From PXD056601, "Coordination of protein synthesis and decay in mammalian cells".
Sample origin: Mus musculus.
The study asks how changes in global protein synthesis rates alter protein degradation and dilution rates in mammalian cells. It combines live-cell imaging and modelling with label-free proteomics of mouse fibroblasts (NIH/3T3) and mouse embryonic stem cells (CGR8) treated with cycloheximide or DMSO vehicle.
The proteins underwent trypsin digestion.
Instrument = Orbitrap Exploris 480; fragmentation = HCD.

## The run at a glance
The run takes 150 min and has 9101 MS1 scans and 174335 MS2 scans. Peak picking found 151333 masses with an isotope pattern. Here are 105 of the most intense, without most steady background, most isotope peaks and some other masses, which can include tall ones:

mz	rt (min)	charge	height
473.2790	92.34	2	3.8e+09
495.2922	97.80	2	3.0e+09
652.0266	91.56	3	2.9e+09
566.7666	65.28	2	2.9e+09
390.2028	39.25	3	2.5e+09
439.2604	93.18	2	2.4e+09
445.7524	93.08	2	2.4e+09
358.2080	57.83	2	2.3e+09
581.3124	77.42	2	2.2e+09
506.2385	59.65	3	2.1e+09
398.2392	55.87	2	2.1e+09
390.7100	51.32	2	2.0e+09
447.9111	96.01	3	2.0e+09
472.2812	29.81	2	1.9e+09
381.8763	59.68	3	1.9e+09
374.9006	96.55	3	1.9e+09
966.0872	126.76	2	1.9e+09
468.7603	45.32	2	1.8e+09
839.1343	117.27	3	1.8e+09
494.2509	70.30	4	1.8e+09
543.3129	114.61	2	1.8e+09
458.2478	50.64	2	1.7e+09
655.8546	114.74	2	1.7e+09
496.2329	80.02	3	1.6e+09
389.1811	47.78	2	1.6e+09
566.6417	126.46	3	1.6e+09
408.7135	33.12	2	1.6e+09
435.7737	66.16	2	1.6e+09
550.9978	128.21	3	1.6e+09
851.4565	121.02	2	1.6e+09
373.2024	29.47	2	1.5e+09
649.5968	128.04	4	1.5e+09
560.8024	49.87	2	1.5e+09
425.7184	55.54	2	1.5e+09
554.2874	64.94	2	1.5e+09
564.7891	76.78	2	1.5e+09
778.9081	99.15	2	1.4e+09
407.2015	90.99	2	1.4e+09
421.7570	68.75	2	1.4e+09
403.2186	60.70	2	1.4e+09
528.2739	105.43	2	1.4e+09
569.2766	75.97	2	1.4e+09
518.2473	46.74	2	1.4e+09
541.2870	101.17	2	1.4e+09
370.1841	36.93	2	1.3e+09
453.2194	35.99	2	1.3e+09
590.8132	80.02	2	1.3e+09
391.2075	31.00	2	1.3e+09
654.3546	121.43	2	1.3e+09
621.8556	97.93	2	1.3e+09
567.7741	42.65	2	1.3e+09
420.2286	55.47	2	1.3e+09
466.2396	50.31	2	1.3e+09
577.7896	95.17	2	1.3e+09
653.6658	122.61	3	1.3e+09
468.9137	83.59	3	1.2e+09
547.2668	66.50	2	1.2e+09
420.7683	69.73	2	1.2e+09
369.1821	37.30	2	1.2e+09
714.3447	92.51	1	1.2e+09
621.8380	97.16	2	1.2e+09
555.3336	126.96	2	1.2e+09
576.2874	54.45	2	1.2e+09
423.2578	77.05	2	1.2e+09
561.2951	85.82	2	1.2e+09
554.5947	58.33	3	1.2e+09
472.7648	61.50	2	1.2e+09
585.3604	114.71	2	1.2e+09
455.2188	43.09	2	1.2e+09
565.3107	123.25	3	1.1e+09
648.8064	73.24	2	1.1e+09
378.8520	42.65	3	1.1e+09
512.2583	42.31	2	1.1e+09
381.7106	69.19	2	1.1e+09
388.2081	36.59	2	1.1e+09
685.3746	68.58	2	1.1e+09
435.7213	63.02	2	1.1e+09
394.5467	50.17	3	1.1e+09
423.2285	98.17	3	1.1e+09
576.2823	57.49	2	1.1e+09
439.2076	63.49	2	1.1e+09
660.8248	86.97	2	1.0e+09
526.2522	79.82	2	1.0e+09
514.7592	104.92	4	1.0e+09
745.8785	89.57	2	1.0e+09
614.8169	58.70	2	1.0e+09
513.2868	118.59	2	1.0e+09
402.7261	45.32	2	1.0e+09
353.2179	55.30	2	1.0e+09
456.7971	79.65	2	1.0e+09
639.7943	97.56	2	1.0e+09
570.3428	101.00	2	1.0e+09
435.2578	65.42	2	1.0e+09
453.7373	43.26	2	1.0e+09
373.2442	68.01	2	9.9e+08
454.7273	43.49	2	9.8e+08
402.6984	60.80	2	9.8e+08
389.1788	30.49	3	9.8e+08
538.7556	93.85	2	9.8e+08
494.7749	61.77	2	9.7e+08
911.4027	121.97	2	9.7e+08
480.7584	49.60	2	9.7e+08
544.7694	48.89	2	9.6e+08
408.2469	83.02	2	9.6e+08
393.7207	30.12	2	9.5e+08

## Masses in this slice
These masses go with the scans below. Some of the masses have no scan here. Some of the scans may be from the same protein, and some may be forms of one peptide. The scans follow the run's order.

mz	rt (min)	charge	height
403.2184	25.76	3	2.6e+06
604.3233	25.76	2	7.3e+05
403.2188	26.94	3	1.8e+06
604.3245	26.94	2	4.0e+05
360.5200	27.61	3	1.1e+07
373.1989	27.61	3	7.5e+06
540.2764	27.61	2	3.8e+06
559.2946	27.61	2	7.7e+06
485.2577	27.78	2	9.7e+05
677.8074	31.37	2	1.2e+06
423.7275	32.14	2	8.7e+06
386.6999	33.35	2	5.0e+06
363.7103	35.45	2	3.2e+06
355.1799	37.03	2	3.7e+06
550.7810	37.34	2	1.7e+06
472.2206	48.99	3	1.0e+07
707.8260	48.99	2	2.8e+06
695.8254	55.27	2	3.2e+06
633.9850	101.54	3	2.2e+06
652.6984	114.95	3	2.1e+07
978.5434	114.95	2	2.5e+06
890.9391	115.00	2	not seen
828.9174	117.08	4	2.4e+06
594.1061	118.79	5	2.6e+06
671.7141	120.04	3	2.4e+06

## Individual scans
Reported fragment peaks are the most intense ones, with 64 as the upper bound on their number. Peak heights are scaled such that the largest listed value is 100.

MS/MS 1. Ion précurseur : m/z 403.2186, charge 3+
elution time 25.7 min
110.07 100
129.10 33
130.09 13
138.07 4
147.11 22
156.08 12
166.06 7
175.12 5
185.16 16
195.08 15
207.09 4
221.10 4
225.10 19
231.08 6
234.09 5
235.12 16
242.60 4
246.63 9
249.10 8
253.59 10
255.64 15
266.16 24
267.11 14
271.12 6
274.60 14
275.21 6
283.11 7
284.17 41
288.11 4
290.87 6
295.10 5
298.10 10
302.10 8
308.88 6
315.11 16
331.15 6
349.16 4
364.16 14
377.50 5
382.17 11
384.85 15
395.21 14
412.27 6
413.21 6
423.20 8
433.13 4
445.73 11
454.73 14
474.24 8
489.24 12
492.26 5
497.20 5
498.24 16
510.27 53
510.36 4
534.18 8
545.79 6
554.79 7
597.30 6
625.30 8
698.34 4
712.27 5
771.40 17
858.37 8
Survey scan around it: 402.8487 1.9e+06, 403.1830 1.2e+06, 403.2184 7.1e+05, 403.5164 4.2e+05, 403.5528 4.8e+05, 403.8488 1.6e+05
Call: VLSHTEEHKK 99%
Matched peaks:
ion	m/z
y1	147.11
y2	275.21
y3	412.27
y6	771.40
y7^2	454.73
y8^2	498.24
y9^2	554.79
y1-H2O	129.10
y1-NH3	130.09
y7-H2O^2	445.73
y8-H2O^2	489.24
y9-H2O^2	545.79
a2	185.16
internal-EHK	395.21
internal-HTEE	497.20
imm. H	110.07

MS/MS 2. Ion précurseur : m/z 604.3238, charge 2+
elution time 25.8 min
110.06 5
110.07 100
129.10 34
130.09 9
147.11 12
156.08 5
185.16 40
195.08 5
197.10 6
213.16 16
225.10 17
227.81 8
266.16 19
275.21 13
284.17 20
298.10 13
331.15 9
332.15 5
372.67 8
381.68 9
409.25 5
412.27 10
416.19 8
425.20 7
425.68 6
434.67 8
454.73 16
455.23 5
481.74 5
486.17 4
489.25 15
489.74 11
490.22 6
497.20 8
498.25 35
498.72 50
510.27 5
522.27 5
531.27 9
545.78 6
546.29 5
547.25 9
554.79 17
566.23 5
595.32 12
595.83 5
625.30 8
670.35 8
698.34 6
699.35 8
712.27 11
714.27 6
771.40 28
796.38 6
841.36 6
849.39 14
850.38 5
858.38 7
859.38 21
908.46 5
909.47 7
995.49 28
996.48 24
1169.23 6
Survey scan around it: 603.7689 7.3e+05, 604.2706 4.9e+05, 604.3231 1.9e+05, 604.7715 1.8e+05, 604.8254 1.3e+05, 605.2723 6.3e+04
The same neutral mass as scan 1, in a different charge state and at about the same time. The peaks in common include scan 1's y1, y2, y3, y6, y7^2, y8^2 and y9^2.
Call: VLSHTEEHKK 99%
Matched peaks:
ion	m/z
y1	147.11
y2	275.21
y3	412.27
y5	670.35
y6	771.40
y7	908.46
y7^2	454.73
y8	995.49
y8^2	498.25
y9^2	554.79
b2	213.16
b7	796.38
b9^2	531.27
y1-H2O	129.10
y1-NH3	130.09
y8-H2O^2	489.25
y8-NH3^2	489.74
y9-H2O^2	545.78
b9-H2O^2	522.27
a2	185.16
p-H2O^2	595.32
internal-SH-CO	197.10
internal-SH	225.10
internal-HK	266.16
internal-HTEE	497.20
imm. H	110.07

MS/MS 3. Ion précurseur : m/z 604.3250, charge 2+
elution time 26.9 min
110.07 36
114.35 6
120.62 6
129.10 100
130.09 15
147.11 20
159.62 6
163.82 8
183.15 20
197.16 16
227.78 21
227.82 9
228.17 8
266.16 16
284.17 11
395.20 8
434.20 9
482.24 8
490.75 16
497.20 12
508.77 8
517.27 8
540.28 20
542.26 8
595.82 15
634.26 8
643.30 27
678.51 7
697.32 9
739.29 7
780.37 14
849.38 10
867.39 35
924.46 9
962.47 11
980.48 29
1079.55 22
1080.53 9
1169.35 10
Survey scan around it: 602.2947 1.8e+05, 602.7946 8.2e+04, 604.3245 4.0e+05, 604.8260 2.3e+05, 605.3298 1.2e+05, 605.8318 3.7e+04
Call: KVLSHTEEHK 99%
Matched peaks:
ion	m/z
y1	147.11
y2	284.17
y4	542.26
y5	643.30
y6	780.37
y7	867.39
y7^2	434.20
y8	980.48
y8^2	490.75
y9	1079.55
y9^2	540.28
b2	228.17
b8	924.46
y1-H2O	129.10
y1-NH3	130.09
y2-H2O	266.16
y3-H2O	395.20
y7-H2O	849.38
y8-H2O	962.47
p-NH3^2	595.82
internal-HTEE	497.20
imm. H	110.07

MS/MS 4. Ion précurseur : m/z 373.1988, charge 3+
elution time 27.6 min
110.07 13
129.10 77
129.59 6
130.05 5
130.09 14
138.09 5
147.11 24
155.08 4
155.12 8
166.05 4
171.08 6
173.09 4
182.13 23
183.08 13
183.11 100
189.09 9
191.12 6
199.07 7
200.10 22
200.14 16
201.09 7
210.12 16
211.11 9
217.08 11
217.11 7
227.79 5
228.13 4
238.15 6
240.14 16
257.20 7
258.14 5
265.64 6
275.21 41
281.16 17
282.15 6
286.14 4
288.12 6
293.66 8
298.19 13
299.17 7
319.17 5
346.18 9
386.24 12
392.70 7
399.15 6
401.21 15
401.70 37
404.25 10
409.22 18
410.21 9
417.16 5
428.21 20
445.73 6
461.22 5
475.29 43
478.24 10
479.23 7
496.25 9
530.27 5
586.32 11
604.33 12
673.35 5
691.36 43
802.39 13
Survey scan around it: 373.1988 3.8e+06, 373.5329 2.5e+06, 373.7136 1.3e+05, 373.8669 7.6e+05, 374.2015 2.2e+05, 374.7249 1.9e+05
Call: QVAQSEAEKK 99%
Matched peaks:
ion	m/z
y1	147.11
y2	275.21
y3	404.25
y4	475.29
y4^2	238.15
y5	604.33
y6	691.36
y6^2	346.18
y7^2	410.21
y8^2	445.73
b2	228.13
b3	299.17
y1-H2O	129.10
y1-NH3	130.09
y2-H2O	257.20
y2-NH3^2	129.59
y3-H2O	386.24
y5-H2O	586.32
y5-H2O^2	293.66
y6-H2O	673.35
y7-NH3	802.39
y7-H2O^2	401.21
y7-NH3^2	401.70
b2-H2O	210.12
b2-NH3	211.11
b3-H2O	281.16
b3-NH3	282.15
b4-H2O	409.22
b5-H2O	496.25
a2	200.14
internal-EA-CO	173.09
internal-SE-CO	189.09
internal-SE-H2O	199.07
internal-AQ	200.10
internal-EA	201.09
internal-SE	217.08
internal-EK-H2O	240.14
internal-EK	258.14
internal-SEA	288.12
internal-SEAE	417.16

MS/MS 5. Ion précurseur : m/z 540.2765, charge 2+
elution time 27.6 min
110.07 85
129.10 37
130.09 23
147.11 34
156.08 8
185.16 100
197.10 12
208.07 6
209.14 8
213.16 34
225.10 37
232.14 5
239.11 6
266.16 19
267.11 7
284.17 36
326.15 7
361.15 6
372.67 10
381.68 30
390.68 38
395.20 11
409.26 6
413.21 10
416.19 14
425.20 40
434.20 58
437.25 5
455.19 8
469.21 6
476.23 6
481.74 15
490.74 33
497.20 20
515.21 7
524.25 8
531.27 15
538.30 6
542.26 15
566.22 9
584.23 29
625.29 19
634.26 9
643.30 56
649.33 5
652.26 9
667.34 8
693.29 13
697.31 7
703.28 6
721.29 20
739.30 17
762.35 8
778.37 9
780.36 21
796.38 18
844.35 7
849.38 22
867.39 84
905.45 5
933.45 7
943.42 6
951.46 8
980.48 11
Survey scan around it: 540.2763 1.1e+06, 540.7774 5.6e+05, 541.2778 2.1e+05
Against scan 2, this peptide measures about 128.09 Da lighter. Recurring here: scan 2's b2, b7 and y1. Shifted by that mass, divided by the ion's charge: scan 2's y3 to 284.17 (y2 here), y5 to 542.26 (y4 here), y6 to 643.30 (y5 here), y7 to 780.36 (y6 here), y7^2 to 390.68 (y6^2 here).
Call: VLSHTEEHK 99%
Matched peaks:
ion	m/z
y1	147.11
y2	284.17
y3	413.21
y4	542.26
y5	643.30
y6	780.36
y6^2	390.68
y7	867.39
y7^2	434.20
y8	980.48
y8^2	490.74
b2	213.16
b4	437.25
b5	538.30
b6	667.34
b7	796.38
b8	933.45
y1-H2O	129.10
y1-NH3	130.09
y2-H2O	266.16
y3-H2O	395.20
y4-H2O	524.25
y5-H2O	625.29
y6-H2O	762.35
y6-H2O^2	381.68
y7-H2O	849.38
y7-H2O^2	425.20
y8-H2O^2	481.74
b6-H2O	649.33
b7-H2O	778.37
a2	185.16
a4	409.26
a8	905.45
p-H2O^2	531.27
internal-SH-CO	197.10
internal-SH	225.10
internal-HT	239.11
internal-EH	267.11
internal-SHT	326.15
internal-SHTE	455.19
internal-HTEE	497.20
imm. H	110.07

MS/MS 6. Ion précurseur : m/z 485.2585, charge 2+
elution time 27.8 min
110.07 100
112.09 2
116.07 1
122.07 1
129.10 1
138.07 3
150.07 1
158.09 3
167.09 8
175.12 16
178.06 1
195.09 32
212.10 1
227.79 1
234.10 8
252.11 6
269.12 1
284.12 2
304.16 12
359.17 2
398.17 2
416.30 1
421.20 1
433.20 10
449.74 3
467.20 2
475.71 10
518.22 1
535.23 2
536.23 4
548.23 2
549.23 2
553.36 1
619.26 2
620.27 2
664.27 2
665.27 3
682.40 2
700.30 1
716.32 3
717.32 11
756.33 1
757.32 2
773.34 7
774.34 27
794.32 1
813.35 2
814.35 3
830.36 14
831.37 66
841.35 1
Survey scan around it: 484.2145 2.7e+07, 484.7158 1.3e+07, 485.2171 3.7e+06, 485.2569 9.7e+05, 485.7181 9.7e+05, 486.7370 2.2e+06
Call: no reliable match
Part of the spectrum fits: HGGPADEER, charge 2, m/z 484.21; its peaks: y1 175.12, b2 195.09, b3 252.11, y2 304.16, y3 433.20, b6 535.23, y4 548.23, y5 619.26, b7 664.27, y6 716.32, y7 773.34, y8 830.36

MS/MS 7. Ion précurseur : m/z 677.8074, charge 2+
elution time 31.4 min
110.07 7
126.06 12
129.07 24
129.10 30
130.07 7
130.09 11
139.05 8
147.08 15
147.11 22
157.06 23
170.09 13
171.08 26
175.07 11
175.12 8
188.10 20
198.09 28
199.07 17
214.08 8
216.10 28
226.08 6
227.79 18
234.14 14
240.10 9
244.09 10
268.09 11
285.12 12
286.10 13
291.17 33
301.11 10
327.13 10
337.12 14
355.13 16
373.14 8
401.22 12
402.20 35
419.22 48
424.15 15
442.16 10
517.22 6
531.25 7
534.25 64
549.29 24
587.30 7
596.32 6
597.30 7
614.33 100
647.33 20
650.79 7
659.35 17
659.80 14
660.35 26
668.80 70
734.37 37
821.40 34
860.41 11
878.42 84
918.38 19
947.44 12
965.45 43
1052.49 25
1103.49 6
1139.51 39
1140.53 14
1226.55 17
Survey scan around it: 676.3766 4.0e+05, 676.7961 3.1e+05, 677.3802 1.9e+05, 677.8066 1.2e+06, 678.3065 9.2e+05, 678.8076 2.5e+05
Call: QSSSSGSSIDQGSK 99%
Matched peaks:
ion	m/z
y1	147.11
y2	234.14
y3	291.17
y4	419.22
y5	534.25
y6	647.33
y7	734.37
y8	821.40
y9	878.42
y10	965.45
y11	1052.49
y12	1139.51
y13	1226.55
b2	216.10
y1-H2O	129.10
y1-NH3	130.09
y4-H2O	401.22
y4-NH3	402.20
y5-NH3	517.22
y9-H2O	860.41
y10-H2O	947.44
b2-H2O	198.09
b2-NH3	199.07
b3-H2O	285.12
b3-NH3	286.10
b4-NH3	373.14
b10-H2O	918.38
a2	188.10
p-H2O^2	668.80
internal-SS-CO	147.08
internal-SS-H2O	157.06
internal-SS	175.07
internal-DQ	244.09
internal-DQG	301.11

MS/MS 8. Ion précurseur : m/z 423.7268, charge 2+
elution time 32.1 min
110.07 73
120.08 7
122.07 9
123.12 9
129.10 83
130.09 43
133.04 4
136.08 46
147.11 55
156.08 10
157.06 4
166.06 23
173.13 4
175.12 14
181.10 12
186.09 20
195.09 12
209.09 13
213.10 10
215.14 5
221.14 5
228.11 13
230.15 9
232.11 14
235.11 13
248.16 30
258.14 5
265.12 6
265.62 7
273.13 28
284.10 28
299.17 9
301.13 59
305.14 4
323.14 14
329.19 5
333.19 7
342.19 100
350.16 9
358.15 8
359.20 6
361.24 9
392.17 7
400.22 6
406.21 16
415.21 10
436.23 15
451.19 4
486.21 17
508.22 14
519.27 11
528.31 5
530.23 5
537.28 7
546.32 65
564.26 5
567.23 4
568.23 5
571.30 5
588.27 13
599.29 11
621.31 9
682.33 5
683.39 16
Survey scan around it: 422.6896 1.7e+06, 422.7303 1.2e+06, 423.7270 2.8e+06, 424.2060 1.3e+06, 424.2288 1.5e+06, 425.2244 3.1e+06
Call: YHGQLTK 99%
Matched peaks:
ion	m/z
y1	147.11
y2	248.16
y3	361.24
y5	546.32
y6	683.39
y6^2	342.19
b2	301.13
b3	358.15
b4	486.21
b5	599.29
y1-H2O	129.10
y1-NH3	130.09
y2-H2O	230.15
y5-H2O	528.31
y6-H2O^2	333.19
b6-H2O	682.33
a2	273.13
a5	571.30
p-NH3^2	415.21
internal-GQ	186.09
internal-HG	195.09
internal-LT	215.14
internal-GQL	299.17
internal-HGQ	323.14
internal-GQLT	400.22
internal-HGQL	436.23
imm. H	110.07
imm. Y	136.08

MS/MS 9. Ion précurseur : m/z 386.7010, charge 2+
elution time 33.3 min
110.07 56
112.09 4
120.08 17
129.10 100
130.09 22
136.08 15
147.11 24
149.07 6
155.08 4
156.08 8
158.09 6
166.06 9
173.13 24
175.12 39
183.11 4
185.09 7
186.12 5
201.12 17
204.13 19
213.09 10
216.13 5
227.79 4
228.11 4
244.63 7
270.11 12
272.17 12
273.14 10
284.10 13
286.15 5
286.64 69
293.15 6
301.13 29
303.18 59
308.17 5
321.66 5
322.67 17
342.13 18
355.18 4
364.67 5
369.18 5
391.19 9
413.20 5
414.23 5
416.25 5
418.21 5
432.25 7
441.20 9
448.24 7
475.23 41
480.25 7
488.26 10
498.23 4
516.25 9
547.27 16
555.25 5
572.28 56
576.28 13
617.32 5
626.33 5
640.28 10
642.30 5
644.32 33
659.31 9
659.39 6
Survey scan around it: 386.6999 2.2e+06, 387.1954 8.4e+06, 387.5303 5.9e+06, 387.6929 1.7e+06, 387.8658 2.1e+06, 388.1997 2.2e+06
Call: ISPGDQR 99%
Matched peaks:
ion	m/z
y1	175.12
y2	303.18
y3	418.21
y4	475.23
y5	572.28
y5^2	286.64
y6	659.31
b2	201.12
y1-NH3	158.09
y2-NH3	286.15
y5-NH3	555.25
b2-H2O	183.11
a2	173.13
internal-PGD	270.11
imm. R-NH3	112.09
Likely interfering peptide: SKYHPDEVGK, charge 3, m/z 387.20; its peaks: y1 147.11, y2 204.13, b2 216.13, y4 432.25, b4 516.25, y5 547.27, y6 644.32

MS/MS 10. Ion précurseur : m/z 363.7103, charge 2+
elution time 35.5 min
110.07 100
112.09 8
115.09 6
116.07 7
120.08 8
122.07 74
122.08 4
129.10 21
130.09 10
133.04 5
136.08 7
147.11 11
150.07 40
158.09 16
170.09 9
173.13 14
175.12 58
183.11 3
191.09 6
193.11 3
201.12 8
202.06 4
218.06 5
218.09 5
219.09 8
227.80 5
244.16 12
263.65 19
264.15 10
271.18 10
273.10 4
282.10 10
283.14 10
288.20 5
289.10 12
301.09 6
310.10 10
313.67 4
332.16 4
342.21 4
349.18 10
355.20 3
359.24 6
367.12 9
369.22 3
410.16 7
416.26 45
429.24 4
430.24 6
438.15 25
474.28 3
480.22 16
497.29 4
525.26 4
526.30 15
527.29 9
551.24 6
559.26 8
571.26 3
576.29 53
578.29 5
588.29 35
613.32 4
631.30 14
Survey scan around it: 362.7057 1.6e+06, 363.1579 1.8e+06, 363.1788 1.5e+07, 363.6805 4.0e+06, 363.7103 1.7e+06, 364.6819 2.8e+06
Call: LSPGQPK 90%
Matched peaks:
ion	m/z
y1	147.11
y2	244.16
y4	429.24
y5	526.30
y5^2	263.65
b2	201.12
b4	355.20
y1-H2O	129.10
y1-NH3	130.09
b2-H2O	183.11
a2	173.13

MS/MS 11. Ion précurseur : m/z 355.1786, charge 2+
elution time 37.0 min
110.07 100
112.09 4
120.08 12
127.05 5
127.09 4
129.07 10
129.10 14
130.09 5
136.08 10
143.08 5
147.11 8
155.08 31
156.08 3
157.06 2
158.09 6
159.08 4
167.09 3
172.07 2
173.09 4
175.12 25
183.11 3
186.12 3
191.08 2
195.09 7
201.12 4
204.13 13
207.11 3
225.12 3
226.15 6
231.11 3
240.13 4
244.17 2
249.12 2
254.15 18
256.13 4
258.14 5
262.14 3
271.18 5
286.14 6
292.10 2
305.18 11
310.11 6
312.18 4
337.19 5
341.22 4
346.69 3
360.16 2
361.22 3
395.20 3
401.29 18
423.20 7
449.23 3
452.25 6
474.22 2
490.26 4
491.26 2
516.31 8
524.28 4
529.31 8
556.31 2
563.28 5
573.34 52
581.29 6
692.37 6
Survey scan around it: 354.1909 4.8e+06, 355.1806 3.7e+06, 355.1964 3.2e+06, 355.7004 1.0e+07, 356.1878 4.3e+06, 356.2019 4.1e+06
Call: GAEFTGK 90%
Matched peaks:
ion	m/z
y1	147.11
y2	204.13
y3	305.18
y4	452.25
y5	581.29
b2	129.07
y1-H2O	129.10
y1-NH3	130.09
y2-H2O	186.12
y5-H2O	563.28
imm. F	120.08

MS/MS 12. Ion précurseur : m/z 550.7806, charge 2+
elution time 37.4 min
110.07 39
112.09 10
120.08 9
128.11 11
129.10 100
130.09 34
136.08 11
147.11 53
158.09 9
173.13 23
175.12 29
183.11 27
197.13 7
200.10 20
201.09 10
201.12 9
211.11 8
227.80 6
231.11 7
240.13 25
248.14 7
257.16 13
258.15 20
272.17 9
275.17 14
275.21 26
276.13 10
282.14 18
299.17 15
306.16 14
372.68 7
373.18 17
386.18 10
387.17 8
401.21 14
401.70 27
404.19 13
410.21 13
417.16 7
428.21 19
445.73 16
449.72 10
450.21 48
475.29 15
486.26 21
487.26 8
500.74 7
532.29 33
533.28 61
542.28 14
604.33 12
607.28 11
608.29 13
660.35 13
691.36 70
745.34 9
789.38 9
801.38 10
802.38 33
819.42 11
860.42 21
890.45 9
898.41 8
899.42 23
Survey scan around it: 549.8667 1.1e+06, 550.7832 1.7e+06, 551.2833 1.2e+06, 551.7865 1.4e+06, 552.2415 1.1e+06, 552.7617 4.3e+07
Compared with scan 4, this peptide measures about 17.03 Da lighter. The peaks in common include scan 4's y1, y2, y4, y5, y6 and y8^2. Shifted by that mass: scan 4's b2 to 211.11, b3 to 282.14.
Call: [-17.0265]-QVAQSEAEKK 99%
Matched peaks:
ion	m/z
y1	147.11
y2	275.21
y4	475.29
y5	604.33
y6	691.36
y7	819.42
y8	890.45
y8^2	445.73
b2	211.11
b3	282.14
b4	410.21
y1-H2O	129.10
y1-NH3	130.09
y7-H2O^2	401.21
y7-NH3^2	401.70
y9-H2O^2	486.26
a2	183.11
internal-VAQ	299.17
internal-SEAE	417.16

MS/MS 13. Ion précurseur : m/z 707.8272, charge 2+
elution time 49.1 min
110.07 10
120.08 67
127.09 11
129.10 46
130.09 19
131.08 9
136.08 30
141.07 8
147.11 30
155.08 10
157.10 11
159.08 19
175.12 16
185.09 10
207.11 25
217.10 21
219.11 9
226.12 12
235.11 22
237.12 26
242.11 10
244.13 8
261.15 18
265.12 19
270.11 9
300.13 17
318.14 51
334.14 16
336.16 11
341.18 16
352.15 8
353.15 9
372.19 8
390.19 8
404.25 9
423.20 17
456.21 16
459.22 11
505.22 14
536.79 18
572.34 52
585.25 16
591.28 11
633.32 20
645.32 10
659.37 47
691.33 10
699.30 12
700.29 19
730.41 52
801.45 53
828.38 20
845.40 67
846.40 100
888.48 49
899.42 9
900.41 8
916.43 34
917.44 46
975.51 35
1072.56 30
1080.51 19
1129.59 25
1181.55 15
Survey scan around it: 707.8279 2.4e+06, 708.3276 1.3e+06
Call: FSTYAPDKDENK 99%
Matched peaks:
ion	m/z
y1	147.11
y2	261.15
y3	390.19
y4	505.22
y5	633.32
y7	845.40
y7^2	423.20
y8	916.43
b2	235.11
b3	336.16
y1-H2O	129.10
y1-NH3	130.09
y2-NH3	244.13
y3-H2O	372.19
y7-NH3	828.38
b2-H2O	217.10
b3-H2O	318.14
a2	207.11
internal-STY-H2O	334.14
internal-PDK	341.18
internal-STY	352.15
internal-PDKDE	585.25
imm. F	120.08
imm. Y	136.08

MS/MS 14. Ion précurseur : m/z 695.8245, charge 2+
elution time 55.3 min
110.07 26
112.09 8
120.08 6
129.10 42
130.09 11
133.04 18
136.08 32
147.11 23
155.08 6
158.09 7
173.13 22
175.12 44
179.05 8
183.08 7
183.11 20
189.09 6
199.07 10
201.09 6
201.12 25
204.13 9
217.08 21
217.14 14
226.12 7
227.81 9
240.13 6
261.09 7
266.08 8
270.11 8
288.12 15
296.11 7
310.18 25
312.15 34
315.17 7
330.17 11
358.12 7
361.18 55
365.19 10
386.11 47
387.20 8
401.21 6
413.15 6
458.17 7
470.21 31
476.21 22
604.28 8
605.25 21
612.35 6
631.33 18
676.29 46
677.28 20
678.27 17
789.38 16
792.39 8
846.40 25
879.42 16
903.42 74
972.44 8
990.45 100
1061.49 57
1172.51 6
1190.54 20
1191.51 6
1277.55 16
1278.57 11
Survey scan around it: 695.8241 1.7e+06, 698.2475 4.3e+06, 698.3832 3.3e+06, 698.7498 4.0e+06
Call: LSEASGGLAEN[+0.9840]GER 99%
Matched peaks:
ion	m/z
y1	175.12
y3	361.18
y4	476.21
y5	605.25
y6	676.29
y7	789.38
y8	846.40
y9	903.42
y10	990.45
y11	1061.49
y12	1190.54
y13	1277.55
b2	201.12
b3	330.17
b4	401.21
y1-NH3	158.09
y10-H2O	972.44
y12-H2O	1172.51
b2-H2O	183.11
b3-H2O	312.15
a2	173.13
internal-EA-H2O	183.08
internal-SE-CO	189.09
internal-SE-H2O	199.07
internal-EA	201.09
internal-SE	217.08
internal-SEA-H2O	270.11
internal-SEA	288.12
internal-SGGL	315.17
imm. R-NH3	112.09

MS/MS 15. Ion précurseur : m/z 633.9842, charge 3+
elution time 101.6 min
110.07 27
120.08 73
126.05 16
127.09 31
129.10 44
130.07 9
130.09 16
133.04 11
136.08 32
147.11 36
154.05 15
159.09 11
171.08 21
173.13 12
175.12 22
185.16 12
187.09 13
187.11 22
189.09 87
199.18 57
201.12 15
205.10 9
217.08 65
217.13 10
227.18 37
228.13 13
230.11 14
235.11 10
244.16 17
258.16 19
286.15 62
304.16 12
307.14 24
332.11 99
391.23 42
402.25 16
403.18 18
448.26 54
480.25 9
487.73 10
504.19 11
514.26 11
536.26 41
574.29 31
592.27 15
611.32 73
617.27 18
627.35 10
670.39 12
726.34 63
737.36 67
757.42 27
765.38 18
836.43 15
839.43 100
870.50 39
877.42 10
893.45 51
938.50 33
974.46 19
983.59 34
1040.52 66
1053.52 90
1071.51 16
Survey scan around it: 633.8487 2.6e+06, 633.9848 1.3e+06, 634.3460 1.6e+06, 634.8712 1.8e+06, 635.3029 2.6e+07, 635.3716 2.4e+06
Call: SSEEALIVPPDAVAVDC[+57.0215]K 90%
Matched peaks:
ion	m/z
y1	147.11
y2	307.14
y5	592.27
y8	877.42
y9	974.46
y9^2	487.73
y10	1071.51
y10^2	536.26
b5	504.19
b6	617.27
y1-H2O	129.10
y1-NH3	130.09
y10-H2O	1053.52
imm. C(cam)	133.04

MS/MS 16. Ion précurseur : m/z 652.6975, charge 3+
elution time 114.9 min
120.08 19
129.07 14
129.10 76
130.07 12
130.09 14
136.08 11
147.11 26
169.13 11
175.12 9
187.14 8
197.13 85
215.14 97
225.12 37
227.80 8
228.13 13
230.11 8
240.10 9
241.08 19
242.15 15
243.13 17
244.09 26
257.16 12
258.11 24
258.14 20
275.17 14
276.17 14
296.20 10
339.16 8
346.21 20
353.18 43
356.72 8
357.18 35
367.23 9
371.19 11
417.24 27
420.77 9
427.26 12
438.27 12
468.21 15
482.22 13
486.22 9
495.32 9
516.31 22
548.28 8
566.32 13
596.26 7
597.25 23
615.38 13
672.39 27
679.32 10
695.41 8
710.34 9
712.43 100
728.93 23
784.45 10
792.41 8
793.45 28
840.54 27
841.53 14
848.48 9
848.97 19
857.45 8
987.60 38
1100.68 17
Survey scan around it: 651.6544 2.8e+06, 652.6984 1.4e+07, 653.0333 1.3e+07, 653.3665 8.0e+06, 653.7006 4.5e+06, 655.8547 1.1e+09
Call: ELQELNELFKPVVAAQK 99%
Matched peaks:
ion	m/z
y1	147.11
y2	275.17
y3	346.21
y4	417.24
y5	516.31
y6	615.38
y7	712.43
y7^2	356.72
y8	840.54
y8^2	420.77
y9	987.60
y10	1100.68
y12^2	672.39
y13^2	728.93
y14^2	793.45
b2	243.13
b3	371.19
y1-H2O	129.10
y1-NH3	130.09
y2-H2O	257.16
y2-NH3	258.14
y7-NH3	695.41
y14-H2O^2	784.45
y15-H2O^2	848.48
y15-NH3^2	848.97
b2-H2O	225.12
b3-H2O	353.18
b4-H2O	482.22
b6-NH3	710.34
a2	215.14
internal-PV-CO	169.13
internal-PV	197.13
internal-LN	228.13
internal-QE-CO	230.11
internal-QE-H2O	240.10
internal-LQ	242.15
internal-NE	244.09
internal-QE	258.11
internal-FK	276.17
internal-PVV	296.20
internal-ELN	357.18
internal-PVVA	367.23
internal-PVVAA	438.27
internal-ELNE	486.22
imm. F	120.08

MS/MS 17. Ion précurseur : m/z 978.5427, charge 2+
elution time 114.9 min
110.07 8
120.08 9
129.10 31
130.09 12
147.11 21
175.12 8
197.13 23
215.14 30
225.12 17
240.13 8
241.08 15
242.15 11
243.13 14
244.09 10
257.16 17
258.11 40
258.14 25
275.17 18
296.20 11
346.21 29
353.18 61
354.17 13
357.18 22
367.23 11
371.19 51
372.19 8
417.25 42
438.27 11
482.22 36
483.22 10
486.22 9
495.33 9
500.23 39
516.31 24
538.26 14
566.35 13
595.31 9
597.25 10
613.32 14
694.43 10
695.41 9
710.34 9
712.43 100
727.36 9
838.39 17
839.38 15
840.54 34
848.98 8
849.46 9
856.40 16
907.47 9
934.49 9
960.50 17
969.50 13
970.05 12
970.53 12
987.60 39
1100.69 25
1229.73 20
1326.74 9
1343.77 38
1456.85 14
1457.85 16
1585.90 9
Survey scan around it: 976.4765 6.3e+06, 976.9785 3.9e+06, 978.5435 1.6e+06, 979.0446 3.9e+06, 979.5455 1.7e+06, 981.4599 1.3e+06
Same neutral mass as scan 16, in a different charge state and at about the same time. Shared peaks include scan 16's y2, y3, y4, y5, y7, y8, y9 and y10.
Call: ELQELNELFKPVVAAQK 99%
Matched peaks:
ion	m/z
y1	147.11
y2	275.17
y3	346.21
y4	417.25
y5	516.31
y7	712.43
y8	840.54
y9	987.60
y10	1100.69
y11	1229.73
y12	1343.77
y13	1456.85
y14	1585.90
b2	243.13
b3	371.19
b4	500.23
b5	613.32
b6	727.36
b7	856.40
y1-H2O	129.10
y1-NH3	130.09
y2-H2O	257.16
y2-NH3	258.14
y7-NH3	695.41
y12-NH3	1326.74
b2-H2O	225.12
b3-H2O	353.18
b4-H2O	482.22
b5-H2O	595.31
b6-NH3	710.34
b7-H2O	838.39
b7-NH3	839.38
a2	215.14
internal-PV	197.13
internal-LQ	242.15
internal-NE	244.09
internal-QE	258.11
internal-PVV	296.20
internal-ELN	357.18
internal-PVVA	367.23
internal-PVVAA	438.27
internal-ELNE	486.22
imm. F	120.08
y13+i	1457.85

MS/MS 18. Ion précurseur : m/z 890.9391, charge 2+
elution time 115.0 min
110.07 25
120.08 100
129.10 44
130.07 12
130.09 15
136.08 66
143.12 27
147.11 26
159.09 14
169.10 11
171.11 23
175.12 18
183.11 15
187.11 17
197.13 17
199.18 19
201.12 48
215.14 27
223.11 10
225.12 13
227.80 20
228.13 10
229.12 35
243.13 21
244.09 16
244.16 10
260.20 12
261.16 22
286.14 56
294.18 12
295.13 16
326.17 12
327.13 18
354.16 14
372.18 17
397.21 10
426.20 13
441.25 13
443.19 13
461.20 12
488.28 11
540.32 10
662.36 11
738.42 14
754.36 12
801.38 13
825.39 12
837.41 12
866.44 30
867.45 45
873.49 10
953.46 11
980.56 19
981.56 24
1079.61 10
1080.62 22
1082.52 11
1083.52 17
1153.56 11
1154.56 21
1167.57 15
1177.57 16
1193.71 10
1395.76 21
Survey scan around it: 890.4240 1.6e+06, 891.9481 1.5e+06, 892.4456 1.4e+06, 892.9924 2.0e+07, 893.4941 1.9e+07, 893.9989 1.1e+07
Call: ELELETLQASYEDLK 90%
Matched peaks:
ion	m/z
y1	147.11
y2	260.20
y6	754.36
y7	825.39
y8	953.46
b2	243.13
b3	372.18
y1-H2O	129.10
y1-NH3	130.09
b2-H2O	225.12
a2	215.14
imm. Y	136.08
Likely interfering peptide: EVYSFASEPNDVFFK, charge 2, m/z 889.92; its peaks: b2 229.12, y2 294.18, y3 441.25, y4 540.32, y7 866.44, y9 1082.52, y10 1153.56

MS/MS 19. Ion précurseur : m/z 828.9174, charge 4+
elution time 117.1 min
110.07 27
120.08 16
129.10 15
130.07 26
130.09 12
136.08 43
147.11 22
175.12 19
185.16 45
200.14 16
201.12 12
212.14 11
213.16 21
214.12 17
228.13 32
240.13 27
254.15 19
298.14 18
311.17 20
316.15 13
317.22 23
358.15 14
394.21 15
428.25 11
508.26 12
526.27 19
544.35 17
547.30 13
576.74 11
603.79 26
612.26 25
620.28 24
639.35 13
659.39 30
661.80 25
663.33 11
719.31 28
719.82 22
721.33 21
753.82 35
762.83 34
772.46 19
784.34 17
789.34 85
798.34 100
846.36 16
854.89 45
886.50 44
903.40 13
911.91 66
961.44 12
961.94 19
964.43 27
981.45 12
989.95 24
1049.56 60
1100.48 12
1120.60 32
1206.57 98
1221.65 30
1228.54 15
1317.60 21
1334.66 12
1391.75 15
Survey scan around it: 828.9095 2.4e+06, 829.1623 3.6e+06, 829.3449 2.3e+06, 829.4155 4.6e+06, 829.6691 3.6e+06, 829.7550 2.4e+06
Call: YGHNAGEATHNAVDSAINVGLTAYNIDNIGIK 90%
Matched peaks:
ion	m/z
y1	147.11
y3	317.22
y5	544.35
y7	772.46
y8	886.50
y9	1049.56
y10	1120.60
y11	1221.65
y13	1391.75
b3	358.15
b11^2	576.74
b12^2	612.26
b13^2	661.80
b14^2	719.31
b15^2	762.83
b16^2	798.34
b17^2	854.89
b18^2	911.91
b19^2	961.44
b20^2	989.95
y1-H2O	129.10
y1-NH3	130.09
b15-H2O^2	753.82
b16-H2O^2	789.34
b18-NH3^2	903.40
b20-NH3^2	981.45
internal-IN-CO	200.14
internal-NV	214.12
internal-IN	228.13
imm. H	110.07
imm. Y	136.08
b19^2+i	961.94

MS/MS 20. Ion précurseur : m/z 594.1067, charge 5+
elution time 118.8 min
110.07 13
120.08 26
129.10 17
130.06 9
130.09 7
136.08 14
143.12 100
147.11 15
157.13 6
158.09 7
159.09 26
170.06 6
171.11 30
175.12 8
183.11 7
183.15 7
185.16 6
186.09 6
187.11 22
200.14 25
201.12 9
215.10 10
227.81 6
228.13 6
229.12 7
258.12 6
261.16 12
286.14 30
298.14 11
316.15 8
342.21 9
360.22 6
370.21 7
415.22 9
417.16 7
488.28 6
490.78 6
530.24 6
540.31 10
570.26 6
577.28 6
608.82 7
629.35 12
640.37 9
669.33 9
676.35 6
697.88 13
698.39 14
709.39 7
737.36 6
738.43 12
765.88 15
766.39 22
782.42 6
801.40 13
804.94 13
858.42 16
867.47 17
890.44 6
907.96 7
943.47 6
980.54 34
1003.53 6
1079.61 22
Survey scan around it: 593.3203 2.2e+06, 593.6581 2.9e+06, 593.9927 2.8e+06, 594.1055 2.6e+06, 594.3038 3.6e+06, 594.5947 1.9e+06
Call: AGAGLPESVIWAVNAGGEAHVDVHGIHFR 90%
Matched peaks:
ion	m/z
y1	175.12
y5	629.35
y10^2	608.82
y14^2	765.88
y15^2	801.40
y16^2	858.42
y17^2	907.96
y18^2	943.47
b5	370.21
y1-NH3	158.09
a5	342.21
internal-GAG	186.09
internal-ESV-H2O	298.14
internal-ESV	316.15
imm. H	110.07
imm. F	120.08
imm. W	159.09

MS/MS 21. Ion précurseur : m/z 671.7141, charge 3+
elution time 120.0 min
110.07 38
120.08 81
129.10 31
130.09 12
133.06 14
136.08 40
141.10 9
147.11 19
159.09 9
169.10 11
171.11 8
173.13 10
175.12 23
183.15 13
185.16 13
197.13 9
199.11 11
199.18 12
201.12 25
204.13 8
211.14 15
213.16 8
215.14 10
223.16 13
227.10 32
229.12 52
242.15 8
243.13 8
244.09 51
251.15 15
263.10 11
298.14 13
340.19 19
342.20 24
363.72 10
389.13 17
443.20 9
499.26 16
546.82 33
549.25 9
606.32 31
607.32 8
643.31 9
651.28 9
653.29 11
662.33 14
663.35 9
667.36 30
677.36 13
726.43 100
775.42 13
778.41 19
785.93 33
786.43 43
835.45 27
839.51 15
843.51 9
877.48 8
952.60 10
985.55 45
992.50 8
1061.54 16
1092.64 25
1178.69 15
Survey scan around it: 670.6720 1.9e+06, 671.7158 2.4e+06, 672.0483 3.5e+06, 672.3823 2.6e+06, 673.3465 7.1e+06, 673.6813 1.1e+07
Call: HTFLPAPAPELLPANVIGR 90%
Matched peaks:
ion	m/z
y1	175.12
y7	726.43
y7^2	363.72
y8	839.51
y9	952.60
y11	1178.69
b4	499.26
b6	667.36
b8	835.45
b10	1061.54
internal-APE	298.14
internal-PEL	340.19
imm. H	110.07
imm. F	120.08
Likely interfering peptide: GADC[+57.0215]C[+57.0215]VLVFDVTAPNTFK, charge 3, m/z 671.98; its peaks: y1 147.11, b3 244.09, y5 606.32, y6 677.36, y7 778.41, y8 877.48

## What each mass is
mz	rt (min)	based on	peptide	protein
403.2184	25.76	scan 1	VLSHTEEHKK	Hacd2
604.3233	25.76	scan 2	VLSHTEEHKK	Hacd2
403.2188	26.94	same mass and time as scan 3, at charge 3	KVLSHTEEHK	Hacd2
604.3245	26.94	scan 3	KVLSHTEEHK	Hacd2
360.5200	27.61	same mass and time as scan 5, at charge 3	VLSHTEEHK	Hacd2
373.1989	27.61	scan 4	QVAQSEAEKK	Zc3h15
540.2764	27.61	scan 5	VLSHTEEHK	Hacd2
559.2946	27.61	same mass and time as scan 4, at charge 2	QVAQSEAEKK	Zc3h15
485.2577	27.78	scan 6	unassigned	-
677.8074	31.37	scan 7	QSSSSGSSIDQGSK	Spart
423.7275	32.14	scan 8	YHGQLTK	Cpt2
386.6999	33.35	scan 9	ISPGDQR	Npdc1
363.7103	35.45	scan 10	LSPGQPK	Rab7b
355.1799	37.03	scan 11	GAEFTGK	Spart
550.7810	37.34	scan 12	[-17.0265]-QVAQSEAEKK	Zc3h15
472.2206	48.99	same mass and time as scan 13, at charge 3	FSTYAPDKDENK	Zc3h15
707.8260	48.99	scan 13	FSTYAPDKDENK	Zc3h15
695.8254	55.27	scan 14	LSEASGGLAEN[+0.9840]GER	Zc3h15
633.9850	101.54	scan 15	SSEEALIVPPDAVAVDC[+57.0215]K	Itm2b
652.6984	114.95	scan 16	ELQELNELFKPVVAAQK	Zc3h15
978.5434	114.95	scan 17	ELQELNELFKPVVAAQK	Zc3h15
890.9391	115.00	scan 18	ELELETLQASYEDLK	Pcnt
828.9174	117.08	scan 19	YGHNAGEATHNAVDSAINVGLTAYNIDNIGIK	Spart
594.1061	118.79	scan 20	AGAGLPESVIWAVNAGGEAHVDVHGIHFR	Mlec
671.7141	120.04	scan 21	HTFLPAPAPELLPANVIGR	Tsen54

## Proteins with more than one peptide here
- Scans 1, 2, 3 and 5: 3 peptides of Very-long-chain (3R)-3-hydroxyacyl-CoA dehydratase 2 (Hacd2, Q9D3B1). These scans cover residues 242-252 of its 254 residues.
- Scans 4, 12, 13, 14, 16 and 17: 4 peptides of Zinc finger CCCH domain-containing protein 15 (Zc3h15, Q3TIV5). These scans cover residues 59-68, 77-93 and 355-380 of its 426 residues.
- Scans 7, 11 and 19: 3 peptides of Spartin (Spart, Q8R1X6). These scans cover residues 369-382, 445-451 and 583-614 of its 671 residues.